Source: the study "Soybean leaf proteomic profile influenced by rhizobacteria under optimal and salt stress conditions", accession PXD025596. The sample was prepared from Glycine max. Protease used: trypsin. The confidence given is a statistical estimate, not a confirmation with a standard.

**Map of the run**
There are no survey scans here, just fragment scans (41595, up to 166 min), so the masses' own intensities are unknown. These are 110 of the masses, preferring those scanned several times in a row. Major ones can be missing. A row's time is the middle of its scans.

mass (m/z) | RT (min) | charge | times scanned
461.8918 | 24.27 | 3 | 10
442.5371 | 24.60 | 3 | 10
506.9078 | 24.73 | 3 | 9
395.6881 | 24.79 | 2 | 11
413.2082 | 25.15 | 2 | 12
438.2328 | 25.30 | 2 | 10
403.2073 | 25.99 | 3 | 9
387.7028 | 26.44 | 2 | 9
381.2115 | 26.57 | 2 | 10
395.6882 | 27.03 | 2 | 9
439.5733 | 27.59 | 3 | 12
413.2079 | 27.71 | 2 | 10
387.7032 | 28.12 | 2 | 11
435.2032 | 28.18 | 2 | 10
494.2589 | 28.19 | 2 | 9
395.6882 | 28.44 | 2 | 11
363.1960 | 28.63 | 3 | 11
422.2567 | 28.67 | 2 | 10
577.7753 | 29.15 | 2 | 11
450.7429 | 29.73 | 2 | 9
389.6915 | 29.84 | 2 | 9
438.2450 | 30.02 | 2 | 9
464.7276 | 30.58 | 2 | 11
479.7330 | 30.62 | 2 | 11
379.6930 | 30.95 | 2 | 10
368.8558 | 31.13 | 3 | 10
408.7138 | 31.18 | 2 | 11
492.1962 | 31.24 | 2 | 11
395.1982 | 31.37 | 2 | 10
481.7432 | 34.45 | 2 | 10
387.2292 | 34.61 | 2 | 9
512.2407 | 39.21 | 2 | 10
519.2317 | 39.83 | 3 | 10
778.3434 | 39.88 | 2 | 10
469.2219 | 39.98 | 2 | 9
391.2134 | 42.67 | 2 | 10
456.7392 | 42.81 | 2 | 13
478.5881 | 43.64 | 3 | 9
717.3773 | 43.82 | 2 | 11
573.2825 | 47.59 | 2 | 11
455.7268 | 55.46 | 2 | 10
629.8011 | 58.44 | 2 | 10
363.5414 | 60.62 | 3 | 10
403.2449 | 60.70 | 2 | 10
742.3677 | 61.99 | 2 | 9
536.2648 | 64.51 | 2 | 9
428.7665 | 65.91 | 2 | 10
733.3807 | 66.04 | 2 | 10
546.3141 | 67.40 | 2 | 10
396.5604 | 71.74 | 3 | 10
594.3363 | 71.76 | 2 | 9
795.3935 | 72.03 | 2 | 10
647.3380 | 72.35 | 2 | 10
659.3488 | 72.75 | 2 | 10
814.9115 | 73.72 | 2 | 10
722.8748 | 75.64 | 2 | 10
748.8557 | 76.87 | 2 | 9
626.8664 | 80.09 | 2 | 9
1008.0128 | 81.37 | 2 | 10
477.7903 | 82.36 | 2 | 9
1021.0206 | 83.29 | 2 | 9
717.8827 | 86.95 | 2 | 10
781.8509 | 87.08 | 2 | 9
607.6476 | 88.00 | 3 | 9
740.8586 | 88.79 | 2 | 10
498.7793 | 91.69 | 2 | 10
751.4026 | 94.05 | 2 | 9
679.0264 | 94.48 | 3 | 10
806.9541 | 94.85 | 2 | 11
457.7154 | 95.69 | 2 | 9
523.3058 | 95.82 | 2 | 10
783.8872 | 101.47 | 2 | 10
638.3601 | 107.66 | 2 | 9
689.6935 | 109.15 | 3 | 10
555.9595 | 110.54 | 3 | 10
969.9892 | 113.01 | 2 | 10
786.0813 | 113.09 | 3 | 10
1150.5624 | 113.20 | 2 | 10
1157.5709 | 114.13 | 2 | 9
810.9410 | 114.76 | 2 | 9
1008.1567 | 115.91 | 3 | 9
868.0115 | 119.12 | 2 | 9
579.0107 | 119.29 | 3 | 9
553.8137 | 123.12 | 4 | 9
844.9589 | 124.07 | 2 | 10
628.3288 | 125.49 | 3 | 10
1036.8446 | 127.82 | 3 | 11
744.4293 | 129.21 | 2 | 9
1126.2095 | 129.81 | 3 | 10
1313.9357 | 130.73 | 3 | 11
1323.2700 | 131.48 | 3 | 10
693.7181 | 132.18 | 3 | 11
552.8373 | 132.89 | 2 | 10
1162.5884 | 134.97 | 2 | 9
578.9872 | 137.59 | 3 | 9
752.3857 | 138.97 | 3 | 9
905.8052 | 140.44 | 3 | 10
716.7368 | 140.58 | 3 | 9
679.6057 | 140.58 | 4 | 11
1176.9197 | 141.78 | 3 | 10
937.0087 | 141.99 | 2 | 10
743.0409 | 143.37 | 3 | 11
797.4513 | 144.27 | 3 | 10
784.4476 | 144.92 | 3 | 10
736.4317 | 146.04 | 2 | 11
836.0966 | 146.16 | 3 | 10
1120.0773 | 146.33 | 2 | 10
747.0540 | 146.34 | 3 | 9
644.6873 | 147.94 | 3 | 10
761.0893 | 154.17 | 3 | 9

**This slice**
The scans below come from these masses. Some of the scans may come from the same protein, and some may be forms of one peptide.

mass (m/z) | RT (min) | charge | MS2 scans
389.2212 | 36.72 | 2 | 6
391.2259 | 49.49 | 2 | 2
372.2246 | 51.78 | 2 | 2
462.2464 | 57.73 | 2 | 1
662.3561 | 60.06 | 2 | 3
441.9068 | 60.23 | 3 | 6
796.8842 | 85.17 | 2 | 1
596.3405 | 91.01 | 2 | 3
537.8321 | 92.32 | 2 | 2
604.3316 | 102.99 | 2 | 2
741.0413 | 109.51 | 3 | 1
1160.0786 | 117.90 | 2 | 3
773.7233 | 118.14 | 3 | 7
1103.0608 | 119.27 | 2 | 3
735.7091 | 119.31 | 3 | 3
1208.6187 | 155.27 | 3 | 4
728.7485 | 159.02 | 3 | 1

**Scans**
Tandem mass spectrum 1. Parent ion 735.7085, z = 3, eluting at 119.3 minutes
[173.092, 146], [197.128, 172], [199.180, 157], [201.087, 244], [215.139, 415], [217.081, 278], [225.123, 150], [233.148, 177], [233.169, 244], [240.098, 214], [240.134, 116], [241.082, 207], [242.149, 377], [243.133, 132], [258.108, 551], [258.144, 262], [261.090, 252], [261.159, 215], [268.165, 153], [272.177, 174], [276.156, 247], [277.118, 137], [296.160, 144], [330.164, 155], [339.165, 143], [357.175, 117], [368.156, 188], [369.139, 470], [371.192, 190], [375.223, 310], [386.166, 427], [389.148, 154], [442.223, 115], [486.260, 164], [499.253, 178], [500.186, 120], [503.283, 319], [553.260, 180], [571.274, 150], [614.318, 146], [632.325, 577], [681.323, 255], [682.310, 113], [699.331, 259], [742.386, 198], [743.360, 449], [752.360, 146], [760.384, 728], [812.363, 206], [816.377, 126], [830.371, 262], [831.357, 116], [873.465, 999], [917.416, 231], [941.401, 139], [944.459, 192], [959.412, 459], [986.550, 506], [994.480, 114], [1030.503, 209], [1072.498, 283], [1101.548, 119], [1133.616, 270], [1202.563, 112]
Ranking:
  EAIQEQMELFLLQEQVEK - 99%
Assignments:
276.156	y2
375.223	y3
503.283	y4
632.325	y5
760.384	y6
873.465	y7
986.550	y8
1133.616	y9
201.087	b2
571.274	b5
699.331	b6
830.371	b7
959.412	b8
1072.498	b9
258.144	y2-H2O
486.260	y4-NH3
614.318	y5-H2O
743.360	y6-NH3
296.160	b3-H2O
553.260	b5-H2O
681.323	b6-H2O
682.310	b6-NH3
812.363	b7-H2O
941.401	b8-H2O
173.092	a2
215.139	internal EL-CO
225.123	internal EL-H2O
240.098	internal QE-H2O
242.149	internal IQ
243.133	internal EL
258.108	internal QE
261.090	internal ME
261.159	internal LF
339.165	internal EQV-H2O
357.175	internal EQV
368.156	internal QEQ-H2O
371.192	internal IQE
386.166	internal QEQ
389.148	internal EQM
499.253	internal IQEQ

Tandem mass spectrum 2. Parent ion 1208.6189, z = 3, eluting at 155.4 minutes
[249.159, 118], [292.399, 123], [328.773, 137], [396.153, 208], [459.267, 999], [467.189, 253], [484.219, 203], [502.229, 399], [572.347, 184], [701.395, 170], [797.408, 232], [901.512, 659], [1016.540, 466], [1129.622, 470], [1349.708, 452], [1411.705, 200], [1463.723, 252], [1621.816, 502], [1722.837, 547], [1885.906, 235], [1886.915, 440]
Ranking:
  QSQSAPLTVEEQIITIYTGTNGYLDSLEIGQVR - 90%
Assignments:
459.267	y4
572.347	y5
701.395	y6
901.512	y8
1016.540	y9
1129.622	y10
1349.708	y12
1463.723	y13
1621.816	y15
1722.837	y16
1885.906	y17
502.229	b5
1411.705	b13
484.219	b5-H2O
1886.915	y17 iso1

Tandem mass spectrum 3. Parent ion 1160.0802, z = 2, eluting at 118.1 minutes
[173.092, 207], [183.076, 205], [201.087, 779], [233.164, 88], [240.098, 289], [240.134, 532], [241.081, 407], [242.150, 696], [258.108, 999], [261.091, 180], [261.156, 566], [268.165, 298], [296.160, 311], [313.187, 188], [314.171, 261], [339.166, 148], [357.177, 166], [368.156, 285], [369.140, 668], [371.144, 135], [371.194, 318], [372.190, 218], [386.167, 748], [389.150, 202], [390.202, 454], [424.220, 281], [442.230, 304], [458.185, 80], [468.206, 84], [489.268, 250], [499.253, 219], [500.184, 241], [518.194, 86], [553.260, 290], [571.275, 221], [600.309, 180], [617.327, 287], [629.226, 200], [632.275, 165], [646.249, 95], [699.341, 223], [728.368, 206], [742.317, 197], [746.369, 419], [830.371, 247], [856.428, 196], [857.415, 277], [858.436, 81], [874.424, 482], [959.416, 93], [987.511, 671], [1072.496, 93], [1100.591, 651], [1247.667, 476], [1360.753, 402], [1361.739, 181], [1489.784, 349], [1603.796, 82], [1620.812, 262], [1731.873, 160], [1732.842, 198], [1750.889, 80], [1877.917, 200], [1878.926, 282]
Against scan 1, this peptide measures about 114.04 Da heavier. Shared peaks include scan 1's b2, b5, b6, b7, b8 and b9. Moved by the same mass: that scan's y2 to 390.202 (y3 here), y3 to 489.268 (y4 here), y4 to 617.327 (y5 here), y5 to 746.369 (y6 here), y6 to 874.424 (y7 here).
Ranking:
  EAIQEQMELFLLQEQVEKN - 99%
Assignments:
261.156	y2
390.202	y3
489.268	y4
617.327	y5
746.369	y6
874.424	y7
987.511	y8
1100.591	y9
1247.667	y10
1360.753	y11
1489.784	y12
1620.812	y13
1877.917	y15
201.087	b2
314.171	b3
442.230	b4
571.275	b5
699.341	b6
830.371	b7
959.416	b8
1072.496	b9
372.190	y3-H2O
728.368	y6-H2O
856.428	y7-H2O
1603.796	y13-NH3
1731.873	y14-NH3
183.076	b2-H2O
296.160	b3-H2O
424.220	b4-H2O
553.260	b5-H2O
173.092	a2
240.098	internal QE-H2O
242.150	internal IQ
258.108	internal QE
261.091	internal ME
313.187	internal AIQ
339.166	internal EQV-H2O
357.177	internal EQV
368.156	internal QEQ-H2O
371.194	internal IQE
386.167	internal QEQ
389.150	internal EQM
499.253	internal IQEQ
518.194	internal EQME
1878.926	y15 iso1

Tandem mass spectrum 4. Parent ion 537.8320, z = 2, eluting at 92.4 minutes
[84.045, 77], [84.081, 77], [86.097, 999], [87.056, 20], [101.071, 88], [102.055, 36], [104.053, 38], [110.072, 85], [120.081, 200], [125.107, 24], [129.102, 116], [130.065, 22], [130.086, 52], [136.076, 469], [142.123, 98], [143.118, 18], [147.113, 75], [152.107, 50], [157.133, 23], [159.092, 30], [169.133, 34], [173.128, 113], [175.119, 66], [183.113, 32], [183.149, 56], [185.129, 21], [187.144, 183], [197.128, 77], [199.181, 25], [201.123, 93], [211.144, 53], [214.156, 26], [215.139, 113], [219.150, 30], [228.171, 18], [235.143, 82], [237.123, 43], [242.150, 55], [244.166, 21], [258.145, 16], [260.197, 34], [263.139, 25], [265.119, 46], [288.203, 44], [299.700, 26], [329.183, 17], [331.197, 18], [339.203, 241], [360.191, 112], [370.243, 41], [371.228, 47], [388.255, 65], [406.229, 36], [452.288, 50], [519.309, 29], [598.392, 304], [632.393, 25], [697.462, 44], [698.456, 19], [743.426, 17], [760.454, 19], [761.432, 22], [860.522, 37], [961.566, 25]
Ranking:
  LTYVPIQIK - 98%
Assignments:
147.113	y1
260.197	y2
388.255	y3
598.392	y5
299.700	y5++
697.462	y6
860.522	y7
961.566	y8
215.139	b2
129.102	y1-H2O
130.086	y1-NH3
370.243	y3-H2O
371.228	y3-NH3
197.128	b2-H2O
360.191	b3-H2O
187.144	a2
183.149	internal PI-CO
211.144	internal PI
214.156	internal IQ-CO
235.143	internal YV-CO
237.123	internal TY-CO
242.150	internal IQ
263.139	internal YV
265.119	internal TY
339.203	internal PIQ
452.288	internal PIQI
84.045	immonium Q-NH3
84.081	immonium K-NH3
86.097	immonium L/I
101.071	immonium Q
136.076	immonium Y

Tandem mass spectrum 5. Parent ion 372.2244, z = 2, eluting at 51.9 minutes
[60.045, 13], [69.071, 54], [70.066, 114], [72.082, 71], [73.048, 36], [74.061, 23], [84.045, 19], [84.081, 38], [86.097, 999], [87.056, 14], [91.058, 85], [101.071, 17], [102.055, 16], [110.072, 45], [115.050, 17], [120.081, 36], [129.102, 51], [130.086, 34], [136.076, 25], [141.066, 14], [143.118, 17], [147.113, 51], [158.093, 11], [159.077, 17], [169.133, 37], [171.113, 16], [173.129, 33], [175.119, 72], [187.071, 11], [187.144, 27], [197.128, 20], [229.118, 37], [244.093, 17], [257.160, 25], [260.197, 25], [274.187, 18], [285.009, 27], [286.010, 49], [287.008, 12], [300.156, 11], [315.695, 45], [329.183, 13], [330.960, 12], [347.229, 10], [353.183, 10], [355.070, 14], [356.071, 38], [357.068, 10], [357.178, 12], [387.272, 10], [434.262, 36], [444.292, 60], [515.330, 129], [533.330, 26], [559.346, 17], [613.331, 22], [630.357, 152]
Ranking:
  LDAVVAR - 30%
  LGEGVLR - 25%
Another sequence also explains some of the peaks.
Assignments (best match):
175.119	y1
444.292	y4
515.330	y5
630.357	y6
229.118	b2
300.156	b3
158.093	y1-NH3
613.331	y6-NH3
143.118	internal AV-CO
159.077	internal DA-CO
171.113	internal AV
187.071	internal DA
72.082	immonium V
86.097	immonium L/I

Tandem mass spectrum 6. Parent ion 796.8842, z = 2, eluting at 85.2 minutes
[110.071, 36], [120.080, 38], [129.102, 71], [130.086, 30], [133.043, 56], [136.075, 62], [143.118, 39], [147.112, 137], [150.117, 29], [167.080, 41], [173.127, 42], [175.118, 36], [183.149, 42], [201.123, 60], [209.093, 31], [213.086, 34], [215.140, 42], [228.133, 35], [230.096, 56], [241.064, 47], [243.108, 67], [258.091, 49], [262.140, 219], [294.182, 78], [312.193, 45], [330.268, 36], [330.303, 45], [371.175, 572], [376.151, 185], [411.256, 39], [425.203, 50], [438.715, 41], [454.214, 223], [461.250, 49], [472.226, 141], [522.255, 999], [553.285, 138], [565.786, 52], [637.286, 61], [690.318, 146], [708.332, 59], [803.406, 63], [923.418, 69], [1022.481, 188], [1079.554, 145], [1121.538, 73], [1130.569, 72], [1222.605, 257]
Ranking:
  C[Carbamidomethyl]PLTVVQSADPYDK - 99%
Assignments:
147.112	y1
262.140	y2
425.203	y3
522.255	y4
637.286	y5
708.332	y6
923.418	y8
1022.481	y9
1121.538	y10
1222.605	y11
258.091	b2
371.175	b3
472.226	b4
129.102	y1-H2O
130.086	y1-NH3
690.318	y6-H2O
454.214	b4-H2O
553.285	b5-H2O
133.043	a1
230.096	a2
173.127	internal TV-CO
201.123	internal TV
213.086	internal DP
215.140	internal LT
228.133	internal VQ
294.182	internal PLT-H2O
312.193	internal PLT
376.151	internal DPY
136.075	immonium Y

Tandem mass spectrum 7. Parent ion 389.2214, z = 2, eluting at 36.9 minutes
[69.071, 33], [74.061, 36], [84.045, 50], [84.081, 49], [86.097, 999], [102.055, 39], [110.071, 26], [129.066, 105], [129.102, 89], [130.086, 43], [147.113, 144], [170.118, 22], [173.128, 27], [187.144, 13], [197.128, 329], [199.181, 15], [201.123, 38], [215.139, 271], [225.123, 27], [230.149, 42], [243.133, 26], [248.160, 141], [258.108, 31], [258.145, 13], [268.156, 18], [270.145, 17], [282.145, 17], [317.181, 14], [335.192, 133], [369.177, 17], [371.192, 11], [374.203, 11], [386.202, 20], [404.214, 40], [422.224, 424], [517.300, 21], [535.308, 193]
Ranking:
  EIISSTK - 99%
Assignments:
147.113	y1
248.160	y2
335.192	y3
422.224	y4
535.308	y5
268.156	y5++
243.133	b2
129.102	y1-H2O
130.086	y1-NH3
230.149	y2-H2O
317.181	y3-H2O
404.214	y4-H2O
517.300	y5-H2O
225.123	b2-H2O
102.055	a1
215.139	a2
173.128	internal IS-CO
201.123	internal IS
74.061	immonium T
84.045	immonium E-H2O
84.081	immonium K-NH3
86.097	immonium L/I

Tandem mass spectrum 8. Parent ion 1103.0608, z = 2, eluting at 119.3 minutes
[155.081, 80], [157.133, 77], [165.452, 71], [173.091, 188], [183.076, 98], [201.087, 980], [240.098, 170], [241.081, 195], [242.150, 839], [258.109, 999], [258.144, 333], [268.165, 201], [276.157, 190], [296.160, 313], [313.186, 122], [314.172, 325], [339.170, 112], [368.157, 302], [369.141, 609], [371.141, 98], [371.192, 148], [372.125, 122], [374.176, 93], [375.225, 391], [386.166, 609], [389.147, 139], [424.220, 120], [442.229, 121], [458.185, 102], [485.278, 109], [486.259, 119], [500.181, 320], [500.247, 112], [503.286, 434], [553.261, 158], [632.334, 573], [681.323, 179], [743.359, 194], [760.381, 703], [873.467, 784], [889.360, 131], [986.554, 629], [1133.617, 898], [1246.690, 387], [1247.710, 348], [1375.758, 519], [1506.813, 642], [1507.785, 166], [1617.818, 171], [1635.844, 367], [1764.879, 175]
The same neutral mass as scan 1, at another charge and at about the same time. The peaks in common include that scan's y2, y3, y4, y5, y6, y7, y8 and y9.
Ranking:
  EAIQEQMELFLLQEQVEK - 99%
Assignments:
276.157	y2
375.225	y3
503.286	y4
632.334	y5
760.381	y6
873.467	y7
986.554	y8
1133.617	y9
1246.690	y10
1375.758	y11
1506.813	y12
201.087	b2
314.172	b3
442.229	b4
258.144	y2-H2O
485.278	y4-H2O
486.259	y4-NH3
743.359	y6-NH3
1617.818	y13-NH3
183.076	b2-H2O
296.160	b3-H2O
424.220	b4-H2O
553.261	b5-H2O
681.323	b6-H2O
173.091	a2
240.098	internal QE-H2O
242.150	internal IQ
258.109	internal QE
313.186	internal AIQ
368.157	internal QEQ-H2O
371.141	internal EQM-H2O
371.192	internal IQE
374.176	internal MEL
386.166	internal QEQ
389.147	internal EQM

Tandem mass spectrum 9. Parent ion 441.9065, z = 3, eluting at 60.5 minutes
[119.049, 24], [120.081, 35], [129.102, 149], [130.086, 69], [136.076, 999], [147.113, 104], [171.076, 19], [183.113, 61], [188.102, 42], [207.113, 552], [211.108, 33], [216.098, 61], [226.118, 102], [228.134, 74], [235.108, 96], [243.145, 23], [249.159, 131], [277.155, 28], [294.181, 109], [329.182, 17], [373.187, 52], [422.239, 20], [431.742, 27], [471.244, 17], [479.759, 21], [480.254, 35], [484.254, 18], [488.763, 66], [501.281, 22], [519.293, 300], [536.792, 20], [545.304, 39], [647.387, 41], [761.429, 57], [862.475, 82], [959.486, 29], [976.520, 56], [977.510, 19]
Ranking:
  AYLNTNKPQFK - 99%
Assignments:
147.113	y1
294.181	y2
422.239	y3
519.293	y4
647.387	y5
761.429	y6
862.475	y7
431.742	y7++
976.520	y8
488.763	y8++
545.304	y9++
235.108	b2
129.102	y1-H2O
130.086	y1-NH3
277.155	y2-NH3
501.281	y4-H2O
959.486	y8-NH3
479.759	y8-H2O++
480.254	y8-NH3++
536.792	y9-NH3++
207.113	a2
188.102	internal NT-CO
216.098	internal NT
226.118	internal PQ
228.134	internal LN
243.145	internal NK
329.182	internal LNT
373.187	internal PQF
120.081	immonium F
136.076	immonium Y

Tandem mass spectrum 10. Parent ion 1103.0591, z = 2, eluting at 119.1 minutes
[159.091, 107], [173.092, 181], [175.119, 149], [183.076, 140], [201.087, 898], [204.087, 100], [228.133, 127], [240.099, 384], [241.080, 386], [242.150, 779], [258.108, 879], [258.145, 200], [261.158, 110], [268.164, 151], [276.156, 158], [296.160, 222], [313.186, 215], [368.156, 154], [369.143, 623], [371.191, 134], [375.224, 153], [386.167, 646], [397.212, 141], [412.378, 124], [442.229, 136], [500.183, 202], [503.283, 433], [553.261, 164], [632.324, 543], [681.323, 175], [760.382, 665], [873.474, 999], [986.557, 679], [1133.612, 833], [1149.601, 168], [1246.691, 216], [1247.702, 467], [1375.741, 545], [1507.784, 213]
The same neutral mass as scan 1, in a different charge state and at about the same time. Recurring here: that scan's y2, y3, y4, y5, y6, y7, y8 and y9.
Ranking:
  EAIQEQMELFLLQEQVEK - 99%
Assignments:
276.156	y2
375.224	y3
503.283	y4
632.324	y5
760.382	y6
873.474	y7
986.557	y8
1133.612	y9
1246.691	y10
1375.741	y11
201.087	b2
442.229	b4
258.145	y2-H2O
183.076	b2-H2O
296.160	b3-H2O
553.261	b5-H2O
681.323	b6-H2O
173.092	a2
228.133	internal QV
240.099	internal QE-H2O
242.150	internal IQ
258.108	internal QE
261.158	internal LF
313.186	internal AIQ
368.156	internal QEQ-H2O
371.191	internal IQE
386.167	internal QEQ

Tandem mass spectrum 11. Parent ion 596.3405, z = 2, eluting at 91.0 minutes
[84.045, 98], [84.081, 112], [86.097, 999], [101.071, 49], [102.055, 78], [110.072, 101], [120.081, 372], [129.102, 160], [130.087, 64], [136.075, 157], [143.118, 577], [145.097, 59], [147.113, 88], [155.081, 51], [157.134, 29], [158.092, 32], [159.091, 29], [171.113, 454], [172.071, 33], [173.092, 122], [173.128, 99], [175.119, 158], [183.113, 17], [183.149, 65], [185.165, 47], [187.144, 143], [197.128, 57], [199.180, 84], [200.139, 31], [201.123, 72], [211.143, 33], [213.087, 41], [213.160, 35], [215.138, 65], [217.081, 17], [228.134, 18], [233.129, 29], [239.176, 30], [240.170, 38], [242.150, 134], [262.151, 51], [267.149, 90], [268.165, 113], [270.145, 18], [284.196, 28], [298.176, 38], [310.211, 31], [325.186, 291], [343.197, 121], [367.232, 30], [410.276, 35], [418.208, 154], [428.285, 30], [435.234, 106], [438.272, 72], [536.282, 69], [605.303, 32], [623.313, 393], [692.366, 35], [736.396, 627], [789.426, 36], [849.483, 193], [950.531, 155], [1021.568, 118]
Ranking:
  GIATIISTPYR - 99%
Assignments:
175.119	y1
435.234	y3
536.282	y4
623.313	y5
736.396	y6
849.483	y7
950.531	y8
1021.568	y9
171.113	b2
242.150	b3
343.197	b4
158.092	y1-NH3
418.208	y3-NH3
605.303	y5-H2O
325.186	b4-H2O
438.272	b5-H2O
143.118	a2
145.097	internal AT-CO
155.081	internal AT-H2O
173.092	internal AT
173.128	internal IS-CO
183.113	internal IS-H2O
187.144	internal TI-CO
197.128	internal TI-H2O
201.123	internal IS
215.138	internal TI
86.097	immonium L/I
136.075	immonium Y

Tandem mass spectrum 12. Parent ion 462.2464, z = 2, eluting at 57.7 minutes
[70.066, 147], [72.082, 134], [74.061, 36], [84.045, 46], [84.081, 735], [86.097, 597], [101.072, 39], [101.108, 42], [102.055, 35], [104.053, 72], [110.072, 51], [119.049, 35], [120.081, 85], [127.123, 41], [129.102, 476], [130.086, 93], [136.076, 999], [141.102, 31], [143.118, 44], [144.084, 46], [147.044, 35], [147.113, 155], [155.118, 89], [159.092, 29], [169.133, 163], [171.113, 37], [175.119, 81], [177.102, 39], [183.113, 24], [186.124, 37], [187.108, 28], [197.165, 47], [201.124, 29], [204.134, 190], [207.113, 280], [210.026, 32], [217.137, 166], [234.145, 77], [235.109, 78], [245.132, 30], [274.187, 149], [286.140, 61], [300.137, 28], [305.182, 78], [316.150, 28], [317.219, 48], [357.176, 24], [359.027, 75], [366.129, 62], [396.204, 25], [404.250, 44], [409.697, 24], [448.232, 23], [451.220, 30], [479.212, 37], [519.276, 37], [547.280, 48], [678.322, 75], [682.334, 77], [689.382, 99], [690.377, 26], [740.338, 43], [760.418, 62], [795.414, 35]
Ranking:
  YAGLDVASK - 99%
Assignments:
147.113	y1
234.145	y2
305.182	y3
404.250	y4
519.276	y5
689.382	y7
760.418	y8
235.109	b2
129.102	y1-H2O
130.086	y1-NH3
207.113	a2
143.118	internal GL-CO
171.113	internal GL
286.140	internal GLD
357.176	internal AGLD
72.082	immonium V
84.081	immonium K-NH3
86.097	immonium L/I
101.108	immonium K
136.076	immonium Y

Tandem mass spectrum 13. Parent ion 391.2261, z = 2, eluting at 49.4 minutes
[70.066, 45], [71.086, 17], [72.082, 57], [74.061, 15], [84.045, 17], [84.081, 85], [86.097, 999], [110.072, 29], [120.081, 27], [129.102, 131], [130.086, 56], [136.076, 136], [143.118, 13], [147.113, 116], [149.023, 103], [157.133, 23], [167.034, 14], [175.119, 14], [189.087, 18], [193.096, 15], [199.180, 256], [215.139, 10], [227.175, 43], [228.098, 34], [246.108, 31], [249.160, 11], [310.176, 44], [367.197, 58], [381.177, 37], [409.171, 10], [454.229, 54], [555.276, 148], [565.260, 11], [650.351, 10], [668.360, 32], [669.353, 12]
Ranking:
  LLTSGYK - 99%
Assignments:
147.113	y1
310.176	y2
367.197	y3
454.229	y4
555.276	y5
668.360	y6
227.175	b2
129.102	y1-H2O
130.086	y1-NH3
650.351	y6-H2O
199.180	a2
189.087	internal TS
215.139	internal LT
228.098	internal TSG-H2O
246.108	internal TSG
409.171	internal TSGY
74.061	immonium T
84.081	immonium K-NH3
86.097	immonium L/I
136.076	immonium Y

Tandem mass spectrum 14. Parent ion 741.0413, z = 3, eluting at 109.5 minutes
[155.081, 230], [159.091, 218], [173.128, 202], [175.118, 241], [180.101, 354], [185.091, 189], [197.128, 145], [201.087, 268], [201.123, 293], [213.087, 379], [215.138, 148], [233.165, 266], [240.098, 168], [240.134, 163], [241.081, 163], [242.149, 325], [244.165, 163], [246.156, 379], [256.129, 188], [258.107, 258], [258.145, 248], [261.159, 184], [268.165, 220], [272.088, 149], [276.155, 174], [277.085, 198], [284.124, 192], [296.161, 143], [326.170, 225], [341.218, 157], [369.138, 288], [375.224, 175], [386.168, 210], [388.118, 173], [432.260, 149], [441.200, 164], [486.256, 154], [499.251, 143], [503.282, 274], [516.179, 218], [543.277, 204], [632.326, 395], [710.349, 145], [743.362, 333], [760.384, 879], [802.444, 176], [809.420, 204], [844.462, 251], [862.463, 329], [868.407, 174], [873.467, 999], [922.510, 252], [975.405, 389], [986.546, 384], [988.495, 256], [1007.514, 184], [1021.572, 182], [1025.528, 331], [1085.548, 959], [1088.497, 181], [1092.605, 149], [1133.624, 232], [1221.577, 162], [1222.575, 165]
Compared with scan 8, this peptide measures about 16.00 Da heavier. Recurring here: scan 8's y2, y3, y4, y5, y6, y7, y8 and y9.
Ranking:
  EAIQEQM[Oxidation]ELFLLQEQVEK - 99%
Assignments:
276.155	y2
375.224	y3
503.282	y4
632.326	y5
760.384	y6
873.467	y7
986.546	y8
1133.624	y9
201.087	b2
975.405	b8
1088.497	b9
258.145	y2-H2O
486.256	y4-NH3
743.362	y6-NH3
296.161	b3-H2O
386.168	internal QEQ
499.251	internal IQEQ
Probably co-isolated: DSSVAVIVYDVASR, charge 2, m/z 740.89; its peaks: y1 175.118, y4 432.260, y6 710.349, y7 809.420, y9 1021.572, y10 1092.605

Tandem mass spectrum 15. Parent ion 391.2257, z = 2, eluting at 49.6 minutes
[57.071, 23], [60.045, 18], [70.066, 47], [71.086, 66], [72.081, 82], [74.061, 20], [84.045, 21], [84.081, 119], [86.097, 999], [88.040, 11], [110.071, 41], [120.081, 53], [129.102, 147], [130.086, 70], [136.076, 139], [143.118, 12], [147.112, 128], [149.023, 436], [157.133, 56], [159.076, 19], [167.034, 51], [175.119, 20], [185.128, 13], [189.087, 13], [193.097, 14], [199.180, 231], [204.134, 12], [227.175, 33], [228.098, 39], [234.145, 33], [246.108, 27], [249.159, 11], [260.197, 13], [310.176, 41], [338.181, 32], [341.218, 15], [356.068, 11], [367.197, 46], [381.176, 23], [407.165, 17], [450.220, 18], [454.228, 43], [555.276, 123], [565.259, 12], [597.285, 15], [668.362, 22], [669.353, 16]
Same precursor as scan 13 and at about the same time. Shared peaks include that scan's b2, y1, y2, y3, y4, y5 and y6.
Ranking:
  LLTSGYK - 99%
Assignments:
147.112	y1
310.176	y2
367.197	y3
454.228	y4
555.276	y5
668.362	y6
227.175	b2
129.102	y1-H2O
130.086	y1-NH3
199.180	a2
189.087	internal TS
228.098	internal TSG-H2O
246.108	internal TSG
60.045	immonium S
74.061	immonium T
84.081	immonium K-NH3
86.097	immonium L/I
136.076	immonium Y

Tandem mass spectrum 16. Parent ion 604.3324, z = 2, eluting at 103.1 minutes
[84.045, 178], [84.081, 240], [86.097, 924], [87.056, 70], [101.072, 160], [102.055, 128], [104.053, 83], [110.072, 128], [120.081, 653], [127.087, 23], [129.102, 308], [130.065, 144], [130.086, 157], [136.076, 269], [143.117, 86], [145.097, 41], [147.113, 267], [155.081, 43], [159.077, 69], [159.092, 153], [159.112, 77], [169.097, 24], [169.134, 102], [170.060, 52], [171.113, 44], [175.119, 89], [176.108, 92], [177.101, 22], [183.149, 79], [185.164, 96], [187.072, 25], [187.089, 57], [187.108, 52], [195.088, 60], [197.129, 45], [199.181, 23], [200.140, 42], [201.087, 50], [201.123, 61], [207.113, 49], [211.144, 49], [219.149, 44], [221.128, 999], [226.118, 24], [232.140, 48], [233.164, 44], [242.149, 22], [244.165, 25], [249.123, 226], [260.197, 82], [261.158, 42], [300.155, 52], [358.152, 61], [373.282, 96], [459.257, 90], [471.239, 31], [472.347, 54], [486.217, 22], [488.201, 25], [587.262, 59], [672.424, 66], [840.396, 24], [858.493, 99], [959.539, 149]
Ranking:
  TFTGEAEVLLK - 99%
Assignments:
147.113	y1
260.197	y2
373.282	y3
472.347	y4
672.424	y6
858.493	y8
959.539	y9
249.123	b2
129.102	y1-H2O
130.086	y1-NH3
221.128	a2
159.077	internal TG
187.072	internal GE
201.087	internal EA
300.155	internal AEV
84.045	immonium E-H2O
84.081	immonium K-NH3
86.097	immonium L/I
102.055	immonium E
120.081	immonium F

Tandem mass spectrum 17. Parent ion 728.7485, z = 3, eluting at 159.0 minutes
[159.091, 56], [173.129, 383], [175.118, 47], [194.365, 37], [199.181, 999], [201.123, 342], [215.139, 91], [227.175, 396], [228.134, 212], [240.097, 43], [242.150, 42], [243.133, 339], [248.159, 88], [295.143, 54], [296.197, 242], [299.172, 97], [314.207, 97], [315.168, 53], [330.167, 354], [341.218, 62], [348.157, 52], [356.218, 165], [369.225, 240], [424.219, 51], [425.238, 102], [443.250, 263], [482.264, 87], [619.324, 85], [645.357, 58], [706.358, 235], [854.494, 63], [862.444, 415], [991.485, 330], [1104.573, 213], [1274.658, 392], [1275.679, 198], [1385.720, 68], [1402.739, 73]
Ranking:
  ILSLELLQGLLEGVSHSFTK - 99%
Assignments:
248.159	y2
482.264	y4
619.324	y5
706.358	y6
862.444	y8
991.485	y9
1104.573	y10
1274.658	y12
1402.739	y13
227.175	b2
314.207	b3
1385.720	y13-NH3
296.197	b3-H2O
199.181	a2
173.129	internal LS-CO
201.123	internal LS
215.139	internal LE-CO
242.150	internal LQ
243.133	internal LE
299.172	internal LQG
330.167	internal SLE
356.218	internal LEL
443.250	internal LSLE

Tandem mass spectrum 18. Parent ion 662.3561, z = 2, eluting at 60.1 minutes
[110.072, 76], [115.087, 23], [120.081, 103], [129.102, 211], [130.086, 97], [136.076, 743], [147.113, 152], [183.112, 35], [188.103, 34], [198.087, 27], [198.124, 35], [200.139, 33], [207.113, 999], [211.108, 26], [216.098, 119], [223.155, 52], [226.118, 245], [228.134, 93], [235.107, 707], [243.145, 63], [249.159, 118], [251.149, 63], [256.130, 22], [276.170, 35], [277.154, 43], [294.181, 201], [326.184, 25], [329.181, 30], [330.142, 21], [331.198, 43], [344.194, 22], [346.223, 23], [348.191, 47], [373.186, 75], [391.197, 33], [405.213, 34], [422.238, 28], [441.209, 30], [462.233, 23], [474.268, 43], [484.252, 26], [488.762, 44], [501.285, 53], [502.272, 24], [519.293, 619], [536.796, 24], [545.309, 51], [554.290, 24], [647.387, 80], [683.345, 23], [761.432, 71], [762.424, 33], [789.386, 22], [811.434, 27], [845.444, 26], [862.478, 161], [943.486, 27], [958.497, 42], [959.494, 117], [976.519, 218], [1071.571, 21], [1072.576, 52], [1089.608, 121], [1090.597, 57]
Same neutral mass as scan 9, in a different charge state and at about the same time. Recurring here: scan 9's y3, y4, y5, y6, y7, y8, y8++ and y9++.
Ranking:
  AYLNTNKPQFK - 99%
Assignments:
147.113	y1
294.181	y2
422.238	y3
519.293	y4
647.387	y5
761.432	y6
862.478	y7
976.519	y8
488.762	y8++
1089.608	y9
545.309	y9++
235.107	b2
348.191	b3
462.233	b4
129.102	y1-H2O
130.086	y1-NH3
276.170	y2-H2O
277.154	y2-NH3
405.213	y3-NH3
501.285	y4-H2O
845.444	y7-NH3
959.494	y8-NH3
1072.576	y9-NH3
536.796	y9-NH3++
207.113	a2
188.103	internal NT-CO
198.087	internal NT-H2O
198.124	internal PQ-CO
200.139	internal LN-CO
216.098	internal NT
226.118	internal PQ
228.134	internal LN
243.145	internal NK
326.184	internal TNK-H2O
329.181	internal LNT
330.142	internal NTN
344.194	internal TNK
373.186	internal PQF
391.197	internal YLN
120.081	immonium F
136.076	immonium Y

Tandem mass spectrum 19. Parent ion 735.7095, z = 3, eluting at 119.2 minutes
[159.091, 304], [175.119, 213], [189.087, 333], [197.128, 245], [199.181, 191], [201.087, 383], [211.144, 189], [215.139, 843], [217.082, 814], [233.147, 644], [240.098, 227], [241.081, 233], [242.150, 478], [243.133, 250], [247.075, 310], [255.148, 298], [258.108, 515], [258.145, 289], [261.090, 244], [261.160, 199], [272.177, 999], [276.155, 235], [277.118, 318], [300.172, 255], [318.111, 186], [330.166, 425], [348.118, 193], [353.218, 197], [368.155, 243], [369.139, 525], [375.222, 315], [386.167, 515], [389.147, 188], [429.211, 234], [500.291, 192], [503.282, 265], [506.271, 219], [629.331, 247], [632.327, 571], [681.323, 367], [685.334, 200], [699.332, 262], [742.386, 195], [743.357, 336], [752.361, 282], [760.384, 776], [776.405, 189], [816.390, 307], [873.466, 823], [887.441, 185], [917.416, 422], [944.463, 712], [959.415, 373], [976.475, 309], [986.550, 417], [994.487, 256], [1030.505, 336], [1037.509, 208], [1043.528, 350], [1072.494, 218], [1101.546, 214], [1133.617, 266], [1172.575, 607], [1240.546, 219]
Same neutral mass as scan 8, at another charge and at about the same time. Recurring here: that scan's y2, y3, y4, y5, y6, y7, y8 and y9.
Ranking:
  EAIQEQMELFLLQEQVEK - 99%
Assignments:
276.155	y2
375.222	y3
503.282	y4
632.327	y5
760.384	y6
873.466	y7
986.550	y8
1133.617	y9
201.087	b2
699.332	b6
959.415	b8
1072.494	b9
258.145	y2-H2O
743.357	y6-NH3
681.323	b6-H2O
368.155	internal QEQ-H2O
386.167	internal QEQ
389.147	internal EQM

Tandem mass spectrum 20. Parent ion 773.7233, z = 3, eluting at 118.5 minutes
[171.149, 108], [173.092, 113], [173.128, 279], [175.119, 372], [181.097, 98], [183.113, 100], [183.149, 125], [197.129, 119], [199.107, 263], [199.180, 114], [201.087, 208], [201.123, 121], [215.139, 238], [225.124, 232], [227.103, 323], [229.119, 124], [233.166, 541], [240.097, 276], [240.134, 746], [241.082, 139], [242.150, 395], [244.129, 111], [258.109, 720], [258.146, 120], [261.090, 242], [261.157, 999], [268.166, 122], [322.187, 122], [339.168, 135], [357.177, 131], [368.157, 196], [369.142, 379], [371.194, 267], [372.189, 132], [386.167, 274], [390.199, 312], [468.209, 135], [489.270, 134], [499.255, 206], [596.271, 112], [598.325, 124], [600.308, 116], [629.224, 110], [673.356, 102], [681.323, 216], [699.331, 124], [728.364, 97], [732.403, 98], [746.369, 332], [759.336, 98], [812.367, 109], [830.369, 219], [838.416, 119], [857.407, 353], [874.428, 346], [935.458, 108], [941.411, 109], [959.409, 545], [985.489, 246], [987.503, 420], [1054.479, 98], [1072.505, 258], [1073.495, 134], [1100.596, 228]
Same neutral mass as scan 3, at another charge and at about the same time. Shared peaks include that scan's b9, y2, y3, y4, y6, y7, y8 and y9.
Ranking:
  EAIQEQMELFLLQEQVEKN - 99%
Assignments:
261.157	y2
390.199	y3
489.270	y4
746.369	y6
874.428	y7
987.503	y8
1100.596	y9
201.087	b2
699.331	b6
830.369	b7
959.409	b8
1072.505	b9
244.129	y2-NH3
372.189	y3-H2O
600.308	y5-NH3
728.364	y6-H2O
857.407	y7-NH3
681.323	b6-H2O
812.367	b7-H2O
941.411	b8-H2O
1054.479	b9-H2O
173.092	a2
339.168	internal EQV-H2O
357.177	internal EQV
368.157	internal QEQ-H2O
371.194	internal IQE
386.167	internal QEQ
499.255	internal IQEQ

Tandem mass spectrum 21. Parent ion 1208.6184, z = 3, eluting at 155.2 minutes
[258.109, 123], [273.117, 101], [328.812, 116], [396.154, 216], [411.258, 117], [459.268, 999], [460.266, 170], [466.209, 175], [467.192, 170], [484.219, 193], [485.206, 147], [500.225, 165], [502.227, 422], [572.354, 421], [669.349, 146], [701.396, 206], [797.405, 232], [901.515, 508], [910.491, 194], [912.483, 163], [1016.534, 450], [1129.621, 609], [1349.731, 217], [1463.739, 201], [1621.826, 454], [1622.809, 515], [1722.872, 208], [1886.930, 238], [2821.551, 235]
The same precursor as scan 2 and at about the same time. The peaks in common include scan 2's y4, y5, y6, y8, y9, y10, y15 and y16.
Ranking:
  QSQSAPLTVEEQIITIYTGTNGYLDSLEIGQVR - 90%
Assignments:
459.268	y4
572.354	y5
701.396	y6
901.515	y8
1016.534	y9
1129.621	y10
1621.826	y15
1722.872	y16
502.227	b5
912.483	b9
484.219	b5-H2O
485.206	b5-NH3
258.109	internal EQ
411.258	internal PLTV
669.349	internal PLTVEE

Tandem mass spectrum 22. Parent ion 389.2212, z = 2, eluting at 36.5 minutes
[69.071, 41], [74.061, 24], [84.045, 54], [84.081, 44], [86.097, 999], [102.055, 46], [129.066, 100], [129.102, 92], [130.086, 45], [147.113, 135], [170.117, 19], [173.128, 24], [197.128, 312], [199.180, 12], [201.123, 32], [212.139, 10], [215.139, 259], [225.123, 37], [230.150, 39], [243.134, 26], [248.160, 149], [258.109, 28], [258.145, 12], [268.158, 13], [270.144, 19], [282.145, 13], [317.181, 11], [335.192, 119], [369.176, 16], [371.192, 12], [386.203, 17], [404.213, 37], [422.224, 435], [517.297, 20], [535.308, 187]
Same precursor as scan 7 and at about the same time. Recurring here: scan 7's b2, y1, y2, y3, y4, y5 and y5++.
Ranking:
  EIISSTK - 99%
Assignments:
147.113	y1
248.160	y2
335.192	y3
422.224	y4
535.308	y5
268.158	y5++
243.134	b2
129.102	y1-H2O
130.086	y1-NH3
230.150	y2-H2O
317.181	y3-H2O
404.213	y4-H2O
517.297	y5-H2O
225.123	b2-H2O
102.055	a1
215.139	a2
173.128	internal IS-CO
201.123	internal IS
74.061	immonium T
84.045	immonium E-H2O
84.081	immonium K-NH3
86.097	immonium L/I

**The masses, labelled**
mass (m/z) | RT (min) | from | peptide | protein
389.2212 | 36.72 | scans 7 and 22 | EIISSTK | atpA
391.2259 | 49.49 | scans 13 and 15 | LLTSGYK | Uncharacterized protein (I1KYX1)
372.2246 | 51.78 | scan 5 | LDAVVAR (only a guess) | -
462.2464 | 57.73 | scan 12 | YAGLDVASK | Xaa-Pro aminopeptidase P (A0A0R0F3E9)
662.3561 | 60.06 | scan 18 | AYLNTNKPQFK | atpA
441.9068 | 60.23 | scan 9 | AYLNTNKPQFK | atpA
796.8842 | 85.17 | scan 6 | C[Carbamidomethyl]PLTVVQSADPYDK | Uncharacterized protein (I1KYX1)
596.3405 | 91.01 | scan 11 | GIATIISTPYR | Uncharacterized protein (I1KYX1)
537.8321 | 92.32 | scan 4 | LTYVPIQIK | Xaa-Pro aminopeptidase P (A0A0R0F3E9)
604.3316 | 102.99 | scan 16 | TFTGEAEVLLK | atpA
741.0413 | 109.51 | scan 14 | EAIQEQM[Oxidation]ELFLLQEQVEK | atpA
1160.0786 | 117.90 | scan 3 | EAIQEQMELFLLQEQVEKN | atpA
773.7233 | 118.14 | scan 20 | EAIQEQMELFLLQEQVEKN | atpA
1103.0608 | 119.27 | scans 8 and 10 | EAIQEQMELFLLQEQVEK | atpA
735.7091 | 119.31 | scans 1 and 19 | EAIQEQMELFLLQEQVEK | atpA
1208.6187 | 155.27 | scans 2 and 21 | QSQSAPLTVEEQIITIYTGTNGYLDSLEIGQVR | atpA
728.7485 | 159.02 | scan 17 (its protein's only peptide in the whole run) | ILSLELLQGLLEGVSHSFTK | SEC7 domain-containing protein (I1MS24) (rests on one peptide)

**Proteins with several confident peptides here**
- Scans 1, 2, 3, 7, 8, 9, 10, 14, 16, 18, 19, 20, 21 and 22: 6 peptides of ATP synthase subunit alpha, chloroplastic (atpA, Q2PMS8). These scans cover residues 423-455 and 463-510 of its 510 residues.
- Scans 4 and 12: 2 peptides of Xaa-Pro aminopeptidase P (LOC100779551, A0A0R0F3E9). These scans cover residues 235-243 and 640-648 of its 698 residues.
- Scans 6, 11, 13 and 15: 3 peptides of Uncharacterized protein (LOC100306662, I1KYX1). These scans cover residues 65-89 and 149-155 of its 212 residues.